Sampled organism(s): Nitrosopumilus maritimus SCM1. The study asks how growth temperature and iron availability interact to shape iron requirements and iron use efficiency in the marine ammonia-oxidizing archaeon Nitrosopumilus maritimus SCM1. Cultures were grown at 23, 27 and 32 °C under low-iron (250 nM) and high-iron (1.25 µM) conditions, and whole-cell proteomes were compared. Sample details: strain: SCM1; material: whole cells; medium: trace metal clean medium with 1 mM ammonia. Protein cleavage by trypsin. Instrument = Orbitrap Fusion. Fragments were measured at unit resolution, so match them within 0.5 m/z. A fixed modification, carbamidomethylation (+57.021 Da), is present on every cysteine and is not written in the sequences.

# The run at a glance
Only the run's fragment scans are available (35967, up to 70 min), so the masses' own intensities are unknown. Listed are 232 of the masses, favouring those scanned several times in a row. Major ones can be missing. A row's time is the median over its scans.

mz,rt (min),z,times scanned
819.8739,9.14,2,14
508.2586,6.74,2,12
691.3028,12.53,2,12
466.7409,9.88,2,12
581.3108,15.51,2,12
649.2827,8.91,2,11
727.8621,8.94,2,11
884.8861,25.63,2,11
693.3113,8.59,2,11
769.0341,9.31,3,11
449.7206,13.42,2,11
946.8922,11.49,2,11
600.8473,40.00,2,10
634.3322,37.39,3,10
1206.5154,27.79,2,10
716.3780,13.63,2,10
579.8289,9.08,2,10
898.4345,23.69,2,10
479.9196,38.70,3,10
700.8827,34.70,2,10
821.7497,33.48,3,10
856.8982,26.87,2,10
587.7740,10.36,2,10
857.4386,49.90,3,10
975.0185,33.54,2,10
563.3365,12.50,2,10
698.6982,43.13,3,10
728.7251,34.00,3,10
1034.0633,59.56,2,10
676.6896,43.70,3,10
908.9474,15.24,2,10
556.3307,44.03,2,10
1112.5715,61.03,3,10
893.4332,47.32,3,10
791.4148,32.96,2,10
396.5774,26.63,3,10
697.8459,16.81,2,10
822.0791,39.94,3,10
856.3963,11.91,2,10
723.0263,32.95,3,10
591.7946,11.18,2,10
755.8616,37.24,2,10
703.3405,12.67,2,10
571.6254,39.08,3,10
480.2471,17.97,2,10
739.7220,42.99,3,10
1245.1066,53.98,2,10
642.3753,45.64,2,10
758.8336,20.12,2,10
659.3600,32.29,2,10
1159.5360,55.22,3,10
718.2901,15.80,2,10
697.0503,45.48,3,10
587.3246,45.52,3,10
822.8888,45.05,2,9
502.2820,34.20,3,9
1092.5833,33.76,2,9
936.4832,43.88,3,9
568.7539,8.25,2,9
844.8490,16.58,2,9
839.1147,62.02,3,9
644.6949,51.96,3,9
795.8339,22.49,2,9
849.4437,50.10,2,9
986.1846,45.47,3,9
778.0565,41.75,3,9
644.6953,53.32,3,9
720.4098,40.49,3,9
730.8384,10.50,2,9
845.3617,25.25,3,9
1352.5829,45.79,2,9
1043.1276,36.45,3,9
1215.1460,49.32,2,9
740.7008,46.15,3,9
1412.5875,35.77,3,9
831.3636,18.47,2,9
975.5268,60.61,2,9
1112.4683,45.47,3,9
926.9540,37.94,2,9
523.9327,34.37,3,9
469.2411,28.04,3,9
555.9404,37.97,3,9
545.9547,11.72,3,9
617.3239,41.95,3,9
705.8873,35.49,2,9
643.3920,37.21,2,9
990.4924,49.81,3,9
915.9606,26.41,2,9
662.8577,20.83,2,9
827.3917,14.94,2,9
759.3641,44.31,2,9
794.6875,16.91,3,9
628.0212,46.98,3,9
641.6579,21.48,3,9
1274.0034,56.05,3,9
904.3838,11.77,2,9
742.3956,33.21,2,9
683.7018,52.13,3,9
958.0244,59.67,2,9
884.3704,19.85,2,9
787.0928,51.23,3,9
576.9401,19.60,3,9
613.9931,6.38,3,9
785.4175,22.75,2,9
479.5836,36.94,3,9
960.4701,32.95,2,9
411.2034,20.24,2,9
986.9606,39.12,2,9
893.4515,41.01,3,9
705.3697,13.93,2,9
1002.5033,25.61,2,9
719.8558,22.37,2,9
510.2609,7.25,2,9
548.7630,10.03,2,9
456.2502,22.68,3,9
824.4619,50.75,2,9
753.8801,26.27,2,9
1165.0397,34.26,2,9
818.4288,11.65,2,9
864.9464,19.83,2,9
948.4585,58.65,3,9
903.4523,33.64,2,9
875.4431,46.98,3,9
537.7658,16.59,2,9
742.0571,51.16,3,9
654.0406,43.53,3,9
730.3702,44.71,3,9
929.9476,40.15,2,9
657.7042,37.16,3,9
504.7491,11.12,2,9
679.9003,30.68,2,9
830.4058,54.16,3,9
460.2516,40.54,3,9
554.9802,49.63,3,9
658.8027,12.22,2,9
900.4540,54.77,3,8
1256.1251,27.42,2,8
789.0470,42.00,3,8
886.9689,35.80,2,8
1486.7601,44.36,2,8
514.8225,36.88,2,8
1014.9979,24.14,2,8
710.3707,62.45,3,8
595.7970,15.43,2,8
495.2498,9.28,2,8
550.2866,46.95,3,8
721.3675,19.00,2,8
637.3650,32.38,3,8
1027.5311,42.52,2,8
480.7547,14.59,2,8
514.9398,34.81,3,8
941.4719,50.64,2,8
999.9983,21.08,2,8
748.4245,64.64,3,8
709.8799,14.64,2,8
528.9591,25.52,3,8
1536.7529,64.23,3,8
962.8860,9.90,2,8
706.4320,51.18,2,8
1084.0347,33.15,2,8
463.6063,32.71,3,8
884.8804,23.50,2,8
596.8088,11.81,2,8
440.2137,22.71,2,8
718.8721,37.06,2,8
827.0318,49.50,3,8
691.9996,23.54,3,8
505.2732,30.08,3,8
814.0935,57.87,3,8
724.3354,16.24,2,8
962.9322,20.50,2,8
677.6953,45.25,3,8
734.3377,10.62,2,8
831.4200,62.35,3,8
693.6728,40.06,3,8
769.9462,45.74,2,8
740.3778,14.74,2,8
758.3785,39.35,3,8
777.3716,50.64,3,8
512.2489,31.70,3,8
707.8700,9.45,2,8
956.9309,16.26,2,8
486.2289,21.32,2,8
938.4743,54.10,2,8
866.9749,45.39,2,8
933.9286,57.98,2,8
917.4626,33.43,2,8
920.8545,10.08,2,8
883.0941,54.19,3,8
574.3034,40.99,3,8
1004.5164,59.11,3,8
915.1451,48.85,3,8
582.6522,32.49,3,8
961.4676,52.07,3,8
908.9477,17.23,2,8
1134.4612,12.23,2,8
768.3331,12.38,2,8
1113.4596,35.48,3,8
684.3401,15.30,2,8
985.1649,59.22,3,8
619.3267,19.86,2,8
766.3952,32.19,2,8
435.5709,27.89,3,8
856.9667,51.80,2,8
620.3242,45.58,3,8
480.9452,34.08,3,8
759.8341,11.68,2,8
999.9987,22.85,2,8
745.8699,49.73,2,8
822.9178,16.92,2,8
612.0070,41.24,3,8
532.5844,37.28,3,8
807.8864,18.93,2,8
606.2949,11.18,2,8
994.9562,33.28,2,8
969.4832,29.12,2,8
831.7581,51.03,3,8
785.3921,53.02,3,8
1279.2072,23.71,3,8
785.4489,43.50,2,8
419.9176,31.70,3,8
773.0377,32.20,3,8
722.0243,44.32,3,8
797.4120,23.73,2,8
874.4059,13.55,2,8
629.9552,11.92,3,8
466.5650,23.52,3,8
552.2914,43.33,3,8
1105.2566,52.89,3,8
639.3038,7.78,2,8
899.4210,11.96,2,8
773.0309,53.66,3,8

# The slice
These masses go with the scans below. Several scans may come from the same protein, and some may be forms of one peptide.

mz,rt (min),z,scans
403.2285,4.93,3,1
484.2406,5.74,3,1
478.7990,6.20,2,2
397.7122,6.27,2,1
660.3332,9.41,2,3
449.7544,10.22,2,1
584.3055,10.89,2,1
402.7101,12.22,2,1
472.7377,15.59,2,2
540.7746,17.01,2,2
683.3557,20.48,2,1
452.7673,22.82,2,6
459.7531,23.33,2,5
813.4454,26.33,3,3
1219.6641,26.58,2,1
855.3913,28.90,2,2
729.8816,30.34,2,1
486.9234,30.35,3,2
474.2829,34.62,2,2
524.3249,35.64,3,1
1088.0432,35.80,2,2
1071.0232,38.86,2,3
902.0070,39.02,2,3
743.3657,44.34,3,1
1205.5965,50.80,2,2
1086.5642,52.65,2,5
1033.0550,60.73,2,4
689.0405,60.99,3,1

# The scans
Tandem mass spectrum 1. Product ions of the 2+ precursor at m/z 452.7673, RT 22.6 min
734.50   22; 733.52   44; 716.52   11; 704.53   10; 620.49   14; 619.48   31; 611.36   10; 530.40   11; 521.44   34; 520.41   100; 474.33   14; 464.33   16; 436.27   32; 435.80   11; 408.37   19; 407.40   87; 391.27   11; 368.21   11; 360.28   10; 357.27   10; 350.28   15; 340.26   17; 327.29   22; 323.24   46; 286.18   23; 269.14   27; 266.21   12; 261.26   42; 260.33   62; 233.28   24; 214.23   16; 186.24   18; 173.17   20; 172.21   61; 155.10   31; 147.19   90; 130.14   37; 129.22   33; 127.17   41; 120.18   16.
Likeliest peptide: GNNVLFIK
ID confidence: very high
Next best: none close
Protein: Like-Sm ribonucleoprotein core (Nmar_0086, A9A125)
Annotation:
147.19 → y1
260.33 → y2
407.40 → y3
520.41 → y4
619.48 → y5
733.52 → y6
172.21 → b2
286.18 → b3
129.22 → y1-H2O
716.52 → y6-NH3
155.10 → b2-NH3
269.14 → b3-NH3
368.21 → b4-NH3
357.27 → a4
120.18 → imm(F)
408.37 → y3 M+1
521.44 → y4 M+1
620.49 → y5 M+1
734.50 → y6 M+1

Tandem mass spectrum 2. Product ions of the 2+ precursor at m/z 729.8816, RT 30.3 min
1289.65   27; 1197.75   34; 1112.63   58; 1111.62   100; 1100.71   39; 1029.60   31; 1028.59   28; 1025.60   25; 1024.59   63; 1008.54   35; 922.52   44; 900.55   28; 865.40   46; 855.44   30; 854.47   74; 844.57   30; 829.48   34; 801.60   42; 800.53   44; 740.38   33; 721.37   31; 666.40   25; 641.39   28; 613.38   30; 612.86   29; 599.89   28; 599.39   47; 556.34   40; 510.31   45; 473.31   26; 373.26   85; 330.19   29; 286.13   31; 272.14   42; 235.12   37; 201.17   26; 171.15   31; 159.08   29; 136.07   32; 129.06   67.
Likeliest peptide: FSISGLNVMHPTR
ID confidence: very high
Next best: none close
Protein: Phosphoglycerate mutase (Nmar_0181, A9A1V6)
Annotation:
373.26 → y3
510.31 → y4
641.39 → y5
740.38 → y6
854.47 → y7
1024.59 → y9
1111.62 → y10
556.34 → y10++
612.86 → y11++
235.12 → b2
330.19 → b3-H2O
721.37 → parent-H2O++
855.44 → y7 M+1
1025.60 → y9 M+1
1112.63 → y10 M+1

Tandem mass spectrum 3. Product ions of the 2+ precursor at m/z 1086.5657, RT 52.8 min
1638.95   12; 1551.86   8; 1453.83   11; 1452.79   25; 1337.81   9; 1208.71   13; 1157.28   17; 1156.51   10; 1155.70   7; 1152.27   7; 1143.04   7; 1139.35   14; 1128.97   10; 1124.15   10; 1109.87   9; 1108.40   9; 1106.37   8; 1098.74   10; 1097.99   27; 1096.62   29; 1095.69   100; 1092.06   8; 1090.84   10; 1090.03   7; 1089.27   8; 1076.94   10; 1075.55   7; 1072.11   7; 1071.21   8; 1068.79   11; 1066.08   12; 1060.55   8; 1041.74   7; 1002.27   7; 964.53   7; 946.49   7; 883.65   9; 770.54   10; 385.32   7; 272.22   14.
Likeliest peptide: VTEGFSVDEIPDIASNIIPR
ID confidence: very high
Next best: none close
Protein: Sodium:dicarboxylate symporter (Nmar_1093, A9A4L1)
Annotation:
272.22 → y2
385.32 → y3
770.54 → y7
883.65 → y8
1095.69 → y10
1208.71 → y11
1337.81 → y12
1452.79 → y13
1551.86 → y14
1638.95 → y15
964.53 → b9
946.49 → b9-H2O
1060.55 → b10-NH3
1096.62 → y10 M+1
1453.83 → y13 M+1

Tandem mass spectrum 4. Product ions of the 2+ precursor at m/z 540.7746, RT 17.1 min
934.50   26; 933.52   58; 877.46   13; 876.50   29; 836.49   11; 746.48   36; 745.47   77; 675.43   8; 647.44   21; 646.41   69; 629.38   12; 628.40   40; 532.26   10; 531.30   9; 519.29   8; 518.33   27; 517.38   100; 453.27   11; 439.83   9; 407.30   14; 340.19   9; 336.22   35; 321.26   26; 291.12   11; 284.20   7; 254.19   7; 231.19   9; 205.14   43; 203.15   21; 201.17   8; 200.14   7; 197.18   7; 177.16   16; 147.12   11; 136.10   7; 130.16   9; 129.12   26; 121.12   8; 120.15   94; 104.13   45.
Likeliest peptide: FGMVEPVSSK
ID confidence: very high
Next best: none close
Protein: Bifunctional thiamine biosynthesis protein ThiDN (Nmar_0542, A9A225)
Annotation:
147.12 → y1
321.26 → y3
517.38 → y5
646.41 → y6
745.47 → y7
876.50 → y8
933.52 → y9
205.14 → b2
336.22 → b3
934.50 → b9
129.12 → y1-H2O
177.16 → a2
407.30 → a4
104.13 → imm(M)
518.33 → y5 M+1
647.44 → y6 M+1
746.48 → y7 M+1
877.46 → y8 M+1

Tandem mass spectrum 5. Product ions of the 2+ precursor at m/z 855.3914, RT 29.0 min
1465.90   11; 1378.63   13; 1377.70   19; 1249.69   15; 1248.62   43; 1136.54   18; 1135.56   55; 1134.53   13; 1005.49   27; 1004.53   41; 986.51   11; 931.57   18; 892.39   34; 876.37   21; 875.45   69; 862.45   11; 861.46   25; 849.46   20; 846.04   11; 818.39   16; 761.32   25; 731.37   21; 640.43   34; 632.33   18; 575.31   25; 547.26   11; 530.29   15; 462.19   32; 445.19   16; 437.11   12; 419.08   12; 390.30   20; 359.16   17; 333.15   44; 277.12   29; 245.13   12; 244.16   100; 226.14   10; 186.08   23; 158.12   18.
Likeliest peptide: NAFELMEGSGESVDPK
ID confidence: very high
Next best: none close
Protein: Alpha/beta hydrolase fold (Nmar_0994, A9A3F8)
Annotation:
244.16 → y2
359.16 → y3
731.37 → y7
875.45 → y9
1004.53 → y10
1135.56 → y11
1248.62 → y12
1377.70 → y13
186.08 → b2
333.15 → b3
462.19 → b4
575.31 → b5
892.39 → b8
226.14 → y2-H2O
986.51 → y10-H2O
445.19 → b4-NH3
158.12 → a2
547.26 → a5
818.39 → y8 or b7-NH3
876.37 → y9 M+1
1005.49 → y10 M+1
1136.54 → y11 M+1
1249.69 → y12 M+1
1378.63 → y13 M+1

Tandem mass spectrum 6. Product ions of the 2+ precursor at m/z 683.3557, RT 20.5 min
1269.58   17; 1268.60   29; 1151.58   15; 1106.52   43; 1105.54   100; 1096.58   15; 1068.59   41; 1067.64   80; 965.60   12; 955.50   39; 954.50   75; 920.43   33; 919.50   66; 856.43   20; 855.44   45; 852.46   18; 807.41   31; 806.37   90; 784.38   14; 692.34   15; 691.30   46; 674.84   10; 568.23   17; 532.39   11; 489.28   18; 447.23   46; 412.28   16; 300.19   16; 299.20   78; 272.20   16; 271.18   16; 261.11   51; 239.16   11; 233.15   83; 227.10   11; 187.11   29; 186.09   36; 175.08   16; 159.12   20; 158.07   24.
Likeliest peptide: NAIIVATDYETR
ID confidence: very high
Next best: none close
Protein: Pyridoxamine 5'-phosphate oxidase-related FMN-binding (Nmar_0941, A9A2C6)
Annotation:
175.08 → y1
568.23 → y4
784.38 → y6
855.44 → y7
954.50 → y8
1067.64 → y9
186.09 → b2
299.20 → b3
412.28 → b4
271.18 → a3
158.07 → a2 or y1-NH3
856.43 → y7 M+1
955.50 → y8 M+1
1068.59 → y9 M+1

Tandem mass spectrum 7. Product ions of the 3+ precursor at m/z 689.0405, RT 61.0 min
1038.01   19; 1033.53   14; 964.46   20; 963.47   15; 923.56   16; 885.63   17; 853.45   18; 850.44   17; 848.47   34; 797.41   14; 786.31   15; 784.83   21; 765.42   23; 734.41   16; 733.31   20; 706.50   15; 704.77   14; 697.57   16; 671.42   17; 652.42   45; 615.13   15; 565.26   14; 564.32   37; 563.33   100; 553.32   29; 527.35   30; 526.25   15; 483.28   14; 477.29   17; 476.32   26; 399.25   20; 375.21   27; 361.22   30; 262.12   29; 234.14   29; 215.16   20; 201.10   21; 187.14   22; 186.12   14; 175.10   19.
Likeliest peptide: LTDSILNLSNASAIVAGFMK
ID confidence: high
Next best: none close
Protein: Homoserine kinase (thrB, A9A532)
Annotation:
553.32 → y5
652.42 → y6
765.42 → y7
923.56 → y9
215.16 → b2
399.25 → b4-H2O
853.45 → b8-NH3
527.35 → b10-H2O++
885.63 → b18-H2O++
187.14 → a2

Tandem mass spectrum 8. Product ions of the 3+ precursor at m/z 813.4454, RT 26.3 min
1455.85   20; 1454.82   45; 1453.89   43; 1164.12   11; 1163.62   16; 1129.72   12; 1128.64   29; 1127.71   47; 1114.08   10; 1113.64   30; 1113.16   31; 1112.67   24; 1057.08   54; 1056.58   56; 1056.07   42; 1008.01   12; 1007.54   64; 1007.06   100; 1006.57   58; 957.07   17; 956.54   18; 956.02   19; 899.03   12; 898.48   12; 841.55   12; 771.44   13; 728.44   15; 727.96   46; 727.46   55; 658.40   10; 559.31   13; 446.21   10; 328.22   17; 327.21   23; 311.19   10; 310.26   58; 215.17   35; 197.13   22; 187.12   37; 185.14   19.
Likeliest peptide: ITIVTDDNIPTKPDNNTAGLVVK
ID confidence: high
Next best: none close
Protein: Homoserine kinase (thrB, A9A532)
Annotation:
1127.71 → y11
1453.89 → y14
727.46 → y14++
956.02 → y18++
1006.57 → y19++
1056.07 → y20++
1112.67 → y21++
215.17 → b2
327.21 → y3-H2O
197.13 → b2-H2O
310.26 → b3-H2O
187.12 → a2
898.48 → y17++ or y9-NH3
1128.64 → y11 M+1
1454.82 → y14 M+1

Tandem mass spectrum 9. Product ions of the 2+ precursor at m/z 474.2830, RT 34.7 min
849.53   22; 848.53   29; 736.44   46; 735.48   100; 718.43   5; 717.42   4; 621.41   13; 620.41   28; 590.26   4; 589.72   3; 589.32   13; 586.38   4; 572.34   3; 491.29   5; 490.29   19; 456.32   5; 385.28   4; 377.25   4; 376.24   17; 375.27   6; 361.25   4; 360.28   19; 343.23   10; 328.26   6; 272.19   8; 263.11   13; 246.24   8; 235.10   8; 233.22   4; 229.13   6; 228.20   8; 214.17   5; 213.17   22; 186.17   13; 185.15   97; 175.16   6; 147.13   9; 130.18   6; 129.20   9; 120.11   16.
Likeliest peptide: VLDFLNVK
ID confidence: very high
Next best: none close
Protein: Alpha/beta hydrolase fold (Nmar_0994, A9A3F8)
Annotation:
147.13 → y1
246.24 → y2
360.28 → y3
620.41 → y5
735.48 → y6
848.53 → y7
213.17 → b2
328.26 → b3
129.20 → y1-H2O
228.20 → y2-H2O
343.23 → y3-NH3
456.32 → y4-NH3
717.42 → y6-H2O
718.43 → y6-NH3
185.15 → a2
120.11 → imm(F)
361.25 → y3 M+1
621.41 → y5 M+1
736.44 → y6 M+1

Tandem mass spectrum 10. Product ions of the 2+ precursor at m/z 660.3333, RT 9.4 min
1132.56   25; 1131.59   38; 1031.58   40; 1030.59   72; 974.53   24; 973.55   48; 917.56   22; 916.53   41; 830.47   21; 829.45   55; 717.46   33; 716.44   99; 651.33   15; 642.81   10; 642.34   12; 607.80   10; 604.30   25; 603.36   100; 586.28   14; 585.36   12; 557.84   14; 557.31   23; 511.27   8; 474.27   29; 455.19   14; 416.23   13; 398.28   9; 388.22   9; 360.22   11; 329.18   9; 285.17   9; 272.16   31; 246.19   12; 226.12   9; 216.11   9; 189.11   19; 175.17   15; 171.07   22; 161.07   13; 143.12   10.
Likeliest peptide: STTGGSLIENNAR
ID confidence: very high
Next best: none close
Protein: Bifunctional thiamine biosynthesis protein ThiDN (Nmar_0542, A9A225)
Annotation:
175.17 → y1
246.19 → y2
360.22 → y3
474.27 → y4
603.36 → y5
716.44 → y6
829.45 → y7
916.53 → y8
973.55 → y9
1030.59 → y10
1131.59 → y11
189.11 → b2
585.36 → y5-H2O
557.31 → y11-H2O++
171.07 → b2-H2O
272.16 → b3-H2O
329.18 → b4-H2O
161.07 → a2
586.28 → b7-H2O or y5-NH3
651.33 → parent-H2O++
830.47 → y7 M+1
917.56 → y8 M+1
974.53 → y9 M+1
1031.58 → y10 M+1
1132.56 → y11 M+1

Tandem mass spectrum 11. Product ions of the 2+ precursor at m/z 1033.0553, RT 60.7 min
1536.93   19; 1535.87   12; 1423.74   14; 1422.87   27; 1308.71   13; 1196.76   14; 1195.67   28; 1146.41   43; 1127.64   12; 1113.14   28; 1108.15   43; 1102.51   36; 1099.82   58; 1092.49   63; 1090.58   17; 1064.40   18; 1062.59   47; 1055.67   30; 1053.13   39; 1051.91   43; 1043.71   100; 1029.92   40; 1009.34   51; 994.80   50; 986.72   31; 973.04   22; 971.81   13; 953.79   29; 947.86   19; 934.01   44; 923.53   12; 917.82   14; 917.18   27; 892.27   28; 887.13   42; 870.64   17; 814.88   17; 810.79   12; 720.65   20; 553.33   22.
Likeliest peptide: LTDSILNLSNASAIVAGFMK
ID confidence: high
Next best: none close
Protein: Homoserine kinase (thrB, A9A532)
Annotation:
553.33 → y5
923.53 → y9
994.80 → y10
1195.67 → y12
1308.71 → y13
1422.87 → y14
1535.87 → y15
870.64 → b8
1090.58 → y11-H2O
917.18 → y18-H2O++
1196.76 → y12 M+1
1423.74 → y14 M+1

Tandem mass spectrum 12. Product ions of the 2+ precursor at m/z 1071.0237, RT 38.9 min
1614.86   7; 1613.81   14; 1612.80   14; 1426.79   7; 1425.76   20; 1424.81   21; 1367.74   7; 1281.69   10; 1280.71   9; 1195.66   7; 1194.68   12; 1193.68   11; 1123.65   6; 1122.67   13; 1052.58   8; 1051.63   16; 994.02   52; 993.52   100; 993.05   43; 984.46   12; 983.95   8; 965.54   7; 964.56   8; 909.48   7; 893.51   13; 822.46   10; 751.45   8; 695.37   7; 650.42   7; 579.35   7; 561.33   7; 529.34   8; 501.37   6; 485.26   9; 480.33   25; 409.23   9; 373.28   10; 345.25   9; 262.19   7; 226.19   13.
Likeliest peptide: GVPAGFGMGSSAASAAATAVAFDK
ID confidence: very high
Next best: none close
Protein: Homoserine kinase (thrB, A9A532)
Annotation:
262.19 → y2
409.23 → y3
480.33 → y4
579.35 → y5
650.42 → y6
751.45 → y7
822.46 → y8
893.51 → y9
964.56 → y10
1051.63 → y11
1122.67 → y12
1193.68 → y13
1280.71 → y14
1367.74 → y15
1424.81 → y16
1612.80 → y18
993.05 → y22++
529.34 → b6
561.33 → y5-H2O
983.95 → y22-H2O++
226.19 → a3
501.37 → a6
1052.58 → y11 M+1
1123.65 → y12 M+1
1425.76 → y16 M+1
1613.81 → y18 M+1

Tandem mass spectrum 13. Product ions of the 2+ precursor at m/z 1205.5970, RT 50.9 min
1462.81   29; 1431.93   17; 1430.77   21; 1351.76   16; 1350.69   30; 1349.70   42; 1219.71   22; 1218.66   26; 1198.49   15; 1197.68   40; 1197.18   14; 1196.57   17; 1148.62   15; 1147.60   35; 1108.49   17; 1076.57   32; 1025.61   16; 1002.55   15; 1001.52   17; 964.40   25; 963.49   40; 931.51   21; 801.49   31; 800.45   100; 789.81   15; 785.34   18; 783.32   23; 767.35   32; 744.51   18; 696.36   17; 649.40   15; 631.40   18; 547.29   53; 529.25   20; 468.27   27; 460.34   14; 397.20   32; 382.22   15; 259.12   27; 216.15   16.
Likeliest peptide: QSTPALDAYIMAALYPNEQNAK as its M+1 isotope
ID confidence: high
Next best: none close
Protein: Alpha/beta hydrolase fold (Nmar_0994, A9A3F8)
Annotation:
460.34 → y4
800.45 → y7
963.49 → y8
1076.57 → y9
1147.60 → y10
1218.66 → y11
1349.70 → y12
1462.81 → y13
216.15 → b2
783.32 → y7-NH3
397.20 → b4-NH3
468.27 → b5-NH3
696.36 → b7-NH3
767.35 → b8-NH3
801.49 → y7 M+1
964.40 → y8 M+1
1148.62 → y10 M+1
1219.71 → y11 M+1
1350.69 → y12 M+1

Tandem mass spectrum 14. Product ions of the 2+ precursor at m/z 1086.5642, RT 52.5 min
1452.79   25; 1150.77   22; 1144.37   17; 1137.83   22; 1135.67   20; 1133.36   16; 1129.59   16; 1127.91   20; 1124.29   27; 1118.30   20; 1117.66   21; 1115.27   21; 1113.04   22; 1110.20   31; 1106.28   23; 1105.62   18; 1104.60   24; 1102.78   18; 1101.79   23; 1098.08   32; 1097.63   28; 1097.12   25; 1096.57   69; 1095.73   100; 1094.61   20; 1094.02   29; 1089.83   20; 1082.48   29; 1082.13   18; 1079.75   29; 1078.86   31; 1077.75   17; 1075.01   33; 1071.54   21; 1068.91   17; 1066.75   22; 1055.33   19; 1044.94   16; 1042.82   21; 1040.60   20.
Likeliest peptide: VTEGFSVDEIPDIASNIIPR
ID confidence: low
Next best: none close
Protein: Sodium:dicarboxylate symporter (Nmar_1093, A9A4L1), if the peptide is right
Annotation:
1095.73 → y10
1452.79 → y13
1096.57 → y10 M+1

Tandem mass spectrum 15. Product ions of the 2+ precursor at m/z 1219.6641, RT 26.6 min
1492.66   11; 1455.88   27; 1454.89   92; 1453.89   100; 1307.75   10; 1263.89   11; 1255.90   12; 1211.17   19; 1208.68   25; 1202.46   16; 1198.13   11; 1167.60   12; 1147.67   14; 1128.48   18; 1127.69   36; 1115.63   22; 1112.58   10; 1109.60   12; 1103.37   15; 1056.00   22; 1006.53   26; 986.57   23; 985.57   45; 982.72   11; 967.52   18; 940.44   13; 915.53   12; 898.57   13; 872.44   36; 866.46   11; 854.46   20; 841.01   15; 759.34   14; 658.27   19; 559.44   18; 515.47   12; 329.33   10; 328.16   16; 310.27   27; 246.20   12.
Same neutral mass as scan 8, at another charge and at about the same time. Shared peaks include scan 8's y11, y14, y19++, y20++ and y21++.
Likeliest peptide: ITIVTDDNIPTKPDNNTAGLVVK
ID confidence: very high
Next best: none close
Protein: Homoserine kinase (thrB, A9A532)
Annotation:
246.20 → y2
515.47 → y5
915.53 → y9
1127.69 → y11
1255.90 → y12
1453.89 → y14
841.01 → y16++
1006.53 → y19++
1056.00 → y20++
1112.58 → y21++
328.16 → b3
872.44 → b8
985.57 → b9
1109.60 → y11-H2O
310.27 → b3-H2O
854.46 → b8-H2O
967.52 → b9-H2O
898.57 → y9-NH3 or y17++
986.57 → b9 M+1
1454.89 → y14 M+1

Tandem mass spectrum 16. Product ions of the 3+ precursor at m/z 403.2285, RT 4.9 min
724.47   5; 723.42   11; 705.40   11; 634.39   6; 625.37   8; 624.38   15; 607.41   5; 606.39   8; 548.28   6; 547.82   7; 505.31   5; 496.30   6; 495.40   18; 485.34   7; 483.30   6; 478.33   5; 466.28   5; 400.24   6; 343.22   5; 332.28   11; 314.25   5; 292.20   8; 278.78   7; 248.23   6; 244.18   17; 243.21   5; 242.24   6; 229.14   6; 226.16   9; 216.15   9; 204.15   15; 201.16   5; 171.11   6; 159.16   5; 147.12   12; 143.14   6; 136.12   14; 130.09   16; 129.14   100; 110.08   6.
Likeliest peptide: LKNEVEYKGK
ID confidence: very high
Next best: none close
Protein: Like-Sm ribonucleoprotein core (Nmar_0086, A9A125)
Annotation:
147.12 → y1
204.15 → y2
332.28 → y3
495.40 → y4
248.23 → y4++
624.38 → y5
723.42 → y6
547.82 → y9++
242.24 → b2
485.34 → b4
129.14 → y1-H2O
314.25 → y3-H2O
478.33 → y4-NH3
606.39 → y5-H2O
705.40 → y6-H2O
136.12 → imm(Y)
496.30 → y4 M+1
625.37 → y5 M+1
724.47 → y6 M+1

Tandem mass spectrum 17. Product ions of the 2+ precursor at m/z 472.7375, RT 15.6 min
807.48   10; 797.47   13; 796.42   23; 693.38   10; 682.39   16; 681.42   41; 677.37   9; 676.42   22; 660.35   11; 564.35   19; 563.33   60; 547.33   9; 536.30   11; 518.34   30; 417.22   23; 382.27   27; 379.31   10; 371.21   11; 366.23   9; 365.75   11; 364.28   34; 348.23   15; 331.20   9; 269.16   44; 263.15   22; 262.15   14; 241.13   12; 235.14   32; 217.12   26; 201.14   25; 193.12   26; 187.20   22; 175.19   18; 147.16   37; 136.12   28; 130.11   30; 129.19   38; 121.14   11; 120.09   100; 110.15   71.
Likeliest peptide: HMIPGFDK
ID confidence: very high
Next best: none close
Protein: Homoserine kinase (thrB, A9A532)
Annotation:
147.16 → y1
262.15 → y2
563.33 → y5
676.42 → y6
807.48 → y7
269.16 → b2
382.27 → b3
536.30 → b5
129.19 → y1-H2O
364.28 → b3-H2O
518.34 → b5-H2O
241.13 → a2
120.09 → imm(F)
564.35 → y5 M+1
677.37 → y6 M+1

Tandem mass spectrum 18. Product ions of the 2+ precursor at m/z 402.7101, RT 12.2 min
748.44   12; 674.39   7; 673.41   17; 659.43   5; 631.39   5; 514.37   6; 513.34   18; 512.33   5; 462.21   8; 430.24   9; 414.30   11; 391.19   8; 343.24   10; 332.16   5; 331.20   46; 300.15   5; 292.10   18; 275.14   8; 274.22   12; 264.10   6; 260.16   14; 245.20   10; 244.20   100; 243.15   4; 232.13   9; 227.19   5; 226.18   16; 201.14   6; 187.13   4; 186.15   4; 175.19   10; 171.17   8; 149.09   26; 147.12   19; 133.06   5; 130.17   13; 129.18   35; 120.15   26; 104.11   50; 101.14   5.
Likeliest peptide: MCVAVPK
ID confidence: very high
Next best: none close
Protein: Homoserine kinase (thrB, A9A532)
Annotation:
147.12 → y1
244.20 → y2
343.24 → y3
414.30 → y4
513.34 → y5
673.41 → y6
292.10 → b2
391.19 → b3
462.21 → b4
129.18 → y1-H2O
226.18 → y2-H2O
274.22 → b2-H2O
264.10 → a2
514.37 → y5 M+1
674.39 → y6 M+1

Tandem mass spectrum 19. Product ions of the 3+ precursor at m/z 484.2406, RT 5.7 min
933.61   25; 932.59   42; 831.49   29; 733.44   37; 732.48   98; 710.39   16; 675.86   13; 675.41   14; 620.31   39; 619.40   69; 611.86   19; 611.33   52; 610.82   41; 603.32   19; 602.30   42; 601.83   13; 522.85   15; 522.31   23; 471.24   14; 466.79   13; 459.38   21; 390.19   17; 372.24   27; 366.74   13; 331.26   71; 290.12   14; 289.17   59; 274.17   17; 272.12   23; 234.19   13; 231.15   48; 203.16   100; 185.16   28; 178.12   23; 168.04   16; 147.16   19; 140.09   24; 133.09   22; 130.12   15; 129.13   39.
Likeliest peptide: TECQTVICKPSK
ID confidence: very high
Next best: none close
Protein: Homoserine kinase (thrB, A9A532)
Annotation:
147.16 → y1
234.19 → y2
331.26 → y3
459.38 → y4
619.40 → y5
732.48 → y6
366.74 → y6++
831.49 → y7
932.59 → y8
466.79 → y8++
610.82 → y10++
675.41 → y11++
231.15 → b2
129.13 → y1-H2O
601.83 → y10-H2O++
203.16 → a2
733.44 → y6 M+1
933.61 → y8 M+1

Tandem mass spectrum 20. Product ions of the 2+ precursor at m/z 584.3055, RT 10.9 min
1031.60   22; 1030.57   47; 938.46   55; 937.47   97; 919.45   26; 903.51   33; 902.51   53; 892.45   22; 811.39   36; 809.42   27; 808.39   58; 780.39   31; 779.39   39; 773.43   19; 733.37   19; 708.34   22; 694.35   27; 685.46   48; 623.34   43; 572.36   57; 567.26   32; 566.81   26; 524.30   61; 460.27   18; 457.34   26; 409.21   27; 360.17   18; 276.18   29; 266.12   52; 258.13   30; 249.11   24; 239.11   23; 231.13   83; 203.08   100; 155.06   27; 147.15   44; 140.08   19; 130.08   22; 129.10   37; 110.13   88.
Likeliest peptide: HQEAIEALEK
ID confidence: very high
Next best: none close
Protein: Uncharacterized protein (Nmar_1572, A9A5Z0)
Annotation:
147.15 → y1
276.18 → y2
460.27 → y4
773.43 → y7
902.51 → y8
1030.57 → y9
266.12 → b2
708.34 → b6
779.39 → b7
892.45 → b8
129.10 → y1-H2O
249.11 → b2-NH3
903.51 → y8 M+1
1031.60 → y9 M+1

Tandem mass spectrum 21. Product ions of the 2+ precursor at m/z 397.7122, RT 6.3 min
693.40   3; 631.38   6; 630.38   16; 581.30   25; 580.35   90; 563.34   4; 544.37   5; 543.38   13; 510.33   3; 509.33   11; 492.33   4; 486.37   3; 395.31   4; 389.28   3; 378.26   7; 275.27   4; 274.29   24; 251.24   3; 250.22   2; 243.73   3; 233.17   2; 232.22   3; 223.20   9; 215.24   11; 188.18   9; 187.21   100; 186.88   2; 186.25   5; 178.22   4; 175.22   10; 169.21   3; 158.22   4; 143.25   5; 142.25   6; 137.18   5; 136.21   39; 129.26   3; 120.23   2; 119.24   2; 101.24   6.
Likeliest peptide: TIANYGR
ID confidence: very high
Next best: none close
Protein: Like-Sm ribonucleoprotein core (Nmar_0086, A9A125)
Annotation:
175.22 → y1
232.22 → y2
395.31 → y3
509.33 → y4
580.35 → y5
693.40 → y6
215.24 → b2
158.22 → y1-NH3
378.26 → y3-NH3
492.33 → y4-NH3
187.21 → a2
136.21 → imm(Y)
510.33 → y4 M+1
581.30 → y5 M+1

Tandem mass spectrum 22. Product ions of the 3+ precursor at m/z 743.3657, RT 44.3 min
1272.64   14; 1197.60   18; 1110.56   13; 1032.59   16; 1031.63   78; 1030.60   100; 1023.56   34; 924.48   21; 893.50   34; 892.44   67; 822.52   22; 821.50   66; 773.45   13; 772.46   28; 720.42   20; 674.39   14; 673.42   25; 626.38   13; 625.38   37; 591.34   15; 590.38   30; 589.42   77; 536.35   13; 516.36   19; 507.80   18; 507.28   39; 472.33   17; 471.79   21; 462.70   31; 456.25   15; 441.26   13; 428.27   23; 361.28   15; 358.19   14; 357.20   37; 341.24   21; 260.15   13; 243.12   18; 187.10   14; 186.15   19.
Likeliest peptide: NPQTLAFSTASSMATMPMTLK
ID confidence: very high
Next best: none close
Protein: Sodium:dicarboxylate symporter (Nmar_1093, A9A4L1)
Annotation:
260.15 → y2
361.28 → y3
589.42 → y5
720.42 → y6
821.50 → y7
892.44 → y8
1023.56 → y9
1110.56 → y10
1197.60 → y11
441.26 → b4
625.38 → b6
772.46 → b7
516.36 → b10++
536.35 → b5-H2O
507.28 → b10-H2O++
590.38 → y5 M+1
626.38 → b6 M+1
773.45 → b7 M+1
822.52 → y7 M+1
893.50 → y8 M+1

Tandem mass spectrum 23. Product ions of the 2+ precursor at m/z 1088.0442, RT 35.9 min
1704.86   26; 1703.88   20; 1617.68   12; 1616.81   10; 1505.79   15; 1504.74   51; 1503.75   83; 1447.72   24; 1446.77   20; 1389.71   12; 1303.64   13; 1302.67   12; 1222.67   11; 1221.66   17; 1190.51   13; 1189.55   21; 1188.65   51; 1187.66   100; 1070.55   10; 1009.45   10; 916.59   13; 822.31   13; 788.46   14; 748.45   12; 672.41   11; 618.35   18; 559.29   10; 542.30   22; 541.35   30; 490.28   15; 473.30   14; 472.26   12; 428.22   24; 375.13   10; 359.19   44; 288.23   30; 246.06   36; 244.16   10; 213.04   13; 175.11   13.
Likeliest peptide: MNILSIGGSDPSSGAGIQSDIR
ID confidence: very high
Next best: none close
Protein: Bifunctional thiamine biosynthesis protein ThiDN (Nmar_0542, A9A225)
Annotation:
175.11 → y1
288.23 → y2
490.28 → y4
618.35 → y5
788.46 → y7
916.59 → y9
1187.66 → y12
1302.67 → y13
1389.71 → y14
1446.77 → y15
1503.75 → y16
1616.81 → y17
1703.88 → y18
246.06 → b2
359.19 → b3
472.26 → b4
559.29 → b5
672.41 → b6
473.30 → y4-NH3
541.35 → b5-H2O
1188.65 → y12 M+1
1504.74 → y16 M+1
1704.86 → y18 M+1

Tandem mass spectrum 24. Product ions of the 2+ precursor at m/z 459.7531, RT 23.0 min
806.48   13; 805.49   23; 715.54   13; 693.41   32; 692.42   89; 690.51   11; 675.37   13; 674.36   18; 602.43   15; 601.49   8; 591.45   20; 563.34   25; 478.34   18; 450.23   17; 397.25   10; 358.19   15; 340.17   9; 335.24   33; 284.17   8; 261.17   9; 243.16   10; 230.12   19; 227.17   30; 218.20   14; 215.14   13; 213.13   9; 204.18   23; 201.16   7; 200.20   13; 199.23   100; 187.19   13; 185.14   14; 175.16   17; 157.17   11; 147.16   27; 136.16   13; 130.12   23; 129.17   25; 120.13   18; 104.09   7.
Likeliest peptide: LIELDMGK
ID confidence: very high
Next best: none close
Protein: Phosphoglycerate mutase (Nmar_0181, A9A1V6)
Annotation:
147.16 → y1
204.18 → y2
335.24 → y3
450.23 → y4
563.34 → y5
692.42 → y6
805.49 → y7
227.17 → b2
715.54 → b6
129.17 → y1-H2O
187.19 → y2-NH3
674.36 → y6-H2O
199.23 → a2
104.09 → imm(M)
693.41 → y6 M+1
806.48 → y7 M+1

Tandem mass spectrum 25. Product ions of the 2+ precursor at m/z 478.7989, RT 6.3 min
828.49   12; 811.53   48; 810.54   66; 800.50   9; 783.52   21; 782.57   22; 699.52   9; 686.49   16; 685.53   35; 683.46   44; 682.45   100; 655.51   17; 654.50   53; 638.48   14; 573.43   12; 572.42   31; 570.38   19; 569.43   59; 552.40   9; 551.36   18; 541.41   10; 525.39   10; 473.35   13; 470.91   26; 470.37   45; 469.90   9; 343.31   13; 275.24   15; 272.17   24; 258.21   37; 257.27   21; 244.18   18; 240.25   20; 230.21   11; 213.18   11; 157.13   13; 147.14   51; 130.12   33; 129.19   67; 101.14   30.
Likeliest peptide: RPLTTLQK
ID confidence: very high
Next best: none close
Protein: Like-Sm ribonucleoprotein core (Nmar_0086, A9A125)
Annotation:
147.14 → y1
275.24 → y2
800.50 → y7
569.43 → b5
682.45 → b6
810.54 → b7
257.27 → y2-H2O
551.36 → b5-H2O
129.19 → a1
541.41 → a5
782.57 → y7-H2O or a7
469.90 → parent-H2O++
570.38 → b5 M+1
683.46 → b6 M+1

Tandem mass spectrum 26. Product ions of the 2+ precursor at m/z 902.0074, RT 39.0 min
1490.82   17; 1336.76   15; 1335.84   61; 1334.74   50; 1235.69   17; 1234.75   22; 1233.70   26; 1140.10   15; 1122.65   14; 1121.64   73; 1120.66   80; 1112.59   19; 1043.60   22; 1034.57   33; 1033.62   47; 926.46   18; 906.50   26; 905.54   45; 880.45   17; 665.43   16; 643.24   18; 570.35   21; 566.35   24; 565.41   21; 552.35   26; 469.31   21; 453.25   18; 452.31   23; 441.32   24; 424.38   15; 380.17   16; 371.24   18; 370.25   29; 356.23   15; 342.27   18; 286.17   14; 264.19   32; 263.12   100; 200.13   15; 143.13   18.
Likeliest peptide: AGALGVTISGAGPSVIAFSK
ID confidence: very high
Next best: none close
Protein: Homoserine kinase (thrB, A9A532)
Annotation:
452.31 → y4
565.41 → y5
905.54 → y9
1033.62 → y11
1120.66 → y12
1233.70 → y13
1334.74 → y14
1490.82 → y16
200.13 → b3
370.25 → b5
469.31 → b6
570.35 → b7
552.35 → b7-H2O
665.43 → b8-H2O
880.45 → b11-H2O
342.27 → a5
441.32 → a6
906.50 → y9 M+1
1034.57 → y11 M+1
1234.75 → y13 M+1

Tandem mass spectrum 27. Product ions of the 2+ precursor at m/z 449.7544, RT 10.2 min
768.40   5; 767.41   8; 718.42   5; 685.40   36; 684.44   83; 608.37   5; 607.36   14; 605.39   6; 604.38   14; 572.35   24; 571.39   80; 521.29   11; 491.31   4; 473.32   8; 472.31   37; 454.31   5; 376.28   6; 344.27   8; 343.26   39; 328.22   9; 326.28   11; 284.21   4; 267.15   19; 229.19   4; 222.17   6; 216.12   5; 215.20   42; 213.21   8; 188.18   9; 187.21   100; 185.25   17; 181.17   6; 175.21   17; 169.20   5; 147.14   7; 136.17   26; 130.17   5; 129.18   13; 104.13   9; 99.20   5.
Likeliest peptide: DVIVEPAR
ID confidence: very high
Next best: none close
Protein: Homoserine kinase (thrB, A9A532)
Annotation:
175.21 → y1
343.26 → y3
472.31 → y4
571.39 → y5
684.44 → y6
215.20 → b2
328.22 → b3
229.19 → y2-NH3
326.28 → y3-NH3
454.31 → y4-H2O
187.21 → a2
473.32 → y4 M+1
572.35 → y5 M+1
685.40 → y6 M+1

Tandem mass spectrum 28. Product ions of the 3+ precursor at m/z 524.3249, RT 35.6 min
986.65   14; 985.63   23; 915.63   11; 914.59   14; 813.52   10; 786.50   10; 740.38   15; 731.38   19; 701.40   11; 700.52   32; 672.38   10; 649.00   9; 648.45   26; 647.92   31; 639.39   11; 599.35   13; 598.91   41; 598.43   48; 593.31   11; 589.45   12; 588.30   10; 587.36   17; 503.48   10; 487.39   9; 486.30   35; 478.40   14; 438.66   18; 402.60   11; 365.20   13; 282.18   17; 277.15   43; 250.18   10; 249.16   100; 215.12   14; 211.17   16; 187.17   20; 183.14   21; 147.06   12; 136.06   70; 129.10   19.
Likeliest peptide: YIVPLATIITPNKK
ID confidence: very high
Next best: none close
Protein: Bifunctional thiamine biosynthesis protein ThiDN (Nmar_0542, A9A225)
Annotation:
147.06 → y1
486.30 → y4
587.36 → y5
700.52 → y6
813.52 → y7
914.59 → y8
985.63 → y9
598.43 → y11++
647.92 → y12++
277.15 → b2
129.10 → y1-H2O
589.45 → y11-H2O++
249.16 → a2
136.06 → imm(Y)
487.39 → y4 M+1
701.40 → y6 M+1
986.65 → y9 M+1

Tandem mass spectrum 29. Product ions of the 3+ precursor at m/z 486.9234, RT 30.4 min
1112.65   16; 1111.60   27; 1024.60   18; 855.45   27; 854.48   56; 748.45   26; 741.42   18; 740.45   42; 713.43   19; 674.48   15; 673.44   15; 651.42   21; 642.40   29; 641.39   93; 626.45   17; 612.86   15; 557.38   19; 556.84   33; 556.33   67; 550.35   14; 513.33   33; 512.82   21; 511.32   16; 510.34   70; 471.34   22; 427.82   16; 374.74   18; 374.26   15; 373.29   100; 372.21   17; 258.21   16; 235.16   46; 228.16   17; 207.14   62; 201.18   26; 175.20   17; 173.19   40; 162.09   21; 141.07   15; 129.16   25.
The same neutral mass as scan 2, at another charge and at about the same time. Recurring here: that scan's y4, y5, y6, y7, y9, y10, y10++ and y11++.
Likeliest peptide: FSISGLNVMHPTR
ID confidence: very high
Next best: none close
Protein: Phosphoglycerate mutase (Nmar_0181, A9A1V6)
Annotation:
175.20 → y1
373.29 → y3
510.34 → y4
641.39 → y5
740.45 → y6
854.48 → y7
427.82 → y7++
1024.60 → y9
512.82 → y9++
1111.60 → y10
556.33 → y10++
612.86 → y11++
235.16 → b2
258.21 → y2-H2O
207.14 → a2
374.26 → y3 M+1
511.32 → y4 M+1
642.40 → y5 M+1
741.42 → y6 M+1
855.45 → y7 M+1
1112.65 → y10 M+1

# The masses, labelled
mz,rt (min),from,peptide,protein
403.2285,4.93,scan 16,LKNEVEYKGK,Like-Sm ribonucleoprotein core (A9A125)
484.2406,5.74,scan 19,TECQTVICKPSK,thrB
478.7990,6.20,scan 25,RPLTTLQK,Like-Sm ribonucleoprotein core (A9A125)
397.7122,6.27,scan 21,TIANYGR,Like-Sm ribonucleoprotein core (A9A125)
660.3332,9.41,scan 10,STTGGSLIENNAR,Bifunctional thiamine biosynthesis protein ThiDN (A9A225)
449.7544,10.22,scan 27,DVIVEPAR,thrB
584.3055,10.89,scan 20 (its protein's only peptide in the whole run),HQEAIEALEK,Uncharacterized protein (A9A5Z0) (rests on one peptide)
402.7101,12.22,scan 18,MCVAVPK,thrB
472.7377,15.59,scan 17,HMIPGFDK,thrB
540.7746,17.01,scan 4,FGMVEPVSSK,Bifunctional thiamine biosynthesis protein ThiDN (A9A225)
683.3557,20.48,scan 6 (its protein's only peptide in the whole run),NAIIVATDYETR,Pyridoxamine 5'-phosphate oxidase-related FMN-binding (A9A2C6) (rests on one peptide)
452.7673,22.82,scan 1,GNNVLFIK,Like-Sm ribonucleoprotein core (A9A125)
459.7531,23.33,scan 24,LIELDMGK,Phosphoglycerate mutase (A9A1V6)
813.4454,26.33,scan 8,ITIVTDDNIPTKPDNNTAGLVVK,thrB
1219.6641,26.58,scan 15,ITIVTDDNIPTKPDNNTAGLVVK,thrB
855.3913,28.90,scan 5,NAFELMEGSGESVDPK,Alpha/beta hydrolase fold (A9A3F8)
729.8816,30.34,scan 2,FSISGLNVMHPTR,Phosphoglycerate mutase (A9A1V6)
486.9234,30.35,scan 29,FSISGLNVMHPTR,Phosphoglycerate mutase (A9A1V6)
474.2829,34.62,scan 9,VLDFLNVK,Alpha/beta hydrolase fold (A9A3F8)
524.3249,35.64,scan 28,YIVPLATIITPNKK,Bifunctional thiamine biosynthesis protein ThiDN (A9A225)
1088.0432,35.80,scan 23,MNILSIGGSDPSSGAGIQSDIR,Bifunctional thiamine biosynthesis protein ThiDN (A9A225)
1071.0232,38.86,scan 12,GVPAGFGMGSSAASAAATAVAFDK,thrB
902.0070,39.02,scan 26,AGALGVTISGAGPSVIAFSK,thrB
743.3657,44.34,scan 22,NPQTLAFSTASSMATMPMTLK,Sodium:dicarboxylate symporter (A9A4L1)
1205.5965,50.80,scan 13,QSTPALDAYIMAALYPNEQNAK as its M+1 isotope,Alpha/beta hydrolase fold (A9A3F8)
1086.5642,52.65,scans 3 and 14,VTEGFSVDEIPDIASNIIPR,Sodium:dicarboxylate symporter (A9A4L1)
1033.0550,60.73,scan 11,LTDSILNLSNASAIVAGFMK,thrB
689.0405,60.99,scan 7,LTDSILNLSNASAIVAGFMK,thrB

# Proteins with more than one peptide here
- Scans 1, 16, 21 and 25: 4 peptides of Like-Sm ribonucleoprotein core (Nmar_0086, A9A125). These scans cover residues 9-16, 26-35, 58-64 and 69-76 of its 81 residues.
- Scans 2, 24 and 29: 2 peptides of Phosphoglycerate mutase (Nmar_0181, A9A1V6). These scans cover residues 81-88 and 190-202 of its 207 residues.
- Scans 3 and 22: 2 peptides of Sodium:dicarboxylate symporter (Nmar_1093, A9A4L1). These scans cover residues 138-157 and 277-297 of its 425 residues. Scan 14 may belong here too.
- Scans 4, 10, 23 and 28: 4 peptides of Bifunctional thiamine biosynthesis protein ThiDN (Nmar_0542, A9A225). These scans cover residues 1-22, 46-55, 106-118 and 124-137 of its 432 residues.
- Scans 5, 9 and 13: 3 peptides of Alpha/beta hydrolase fold (Nmar_0994, A9A3F8). These scans cover residues 145-182 and 274-281 of its 281 residues.
- Scans 7, 8, 11, 12, 15, 17, 18, 19, 26 and 27: 8 peptides of Homoserine kinase (thrB, A9A532). These scans cover residues 43-65, 84-107, 167-173, 194-213, 225-232, 234-241, 249-268 and 289-300 of its 307 residues.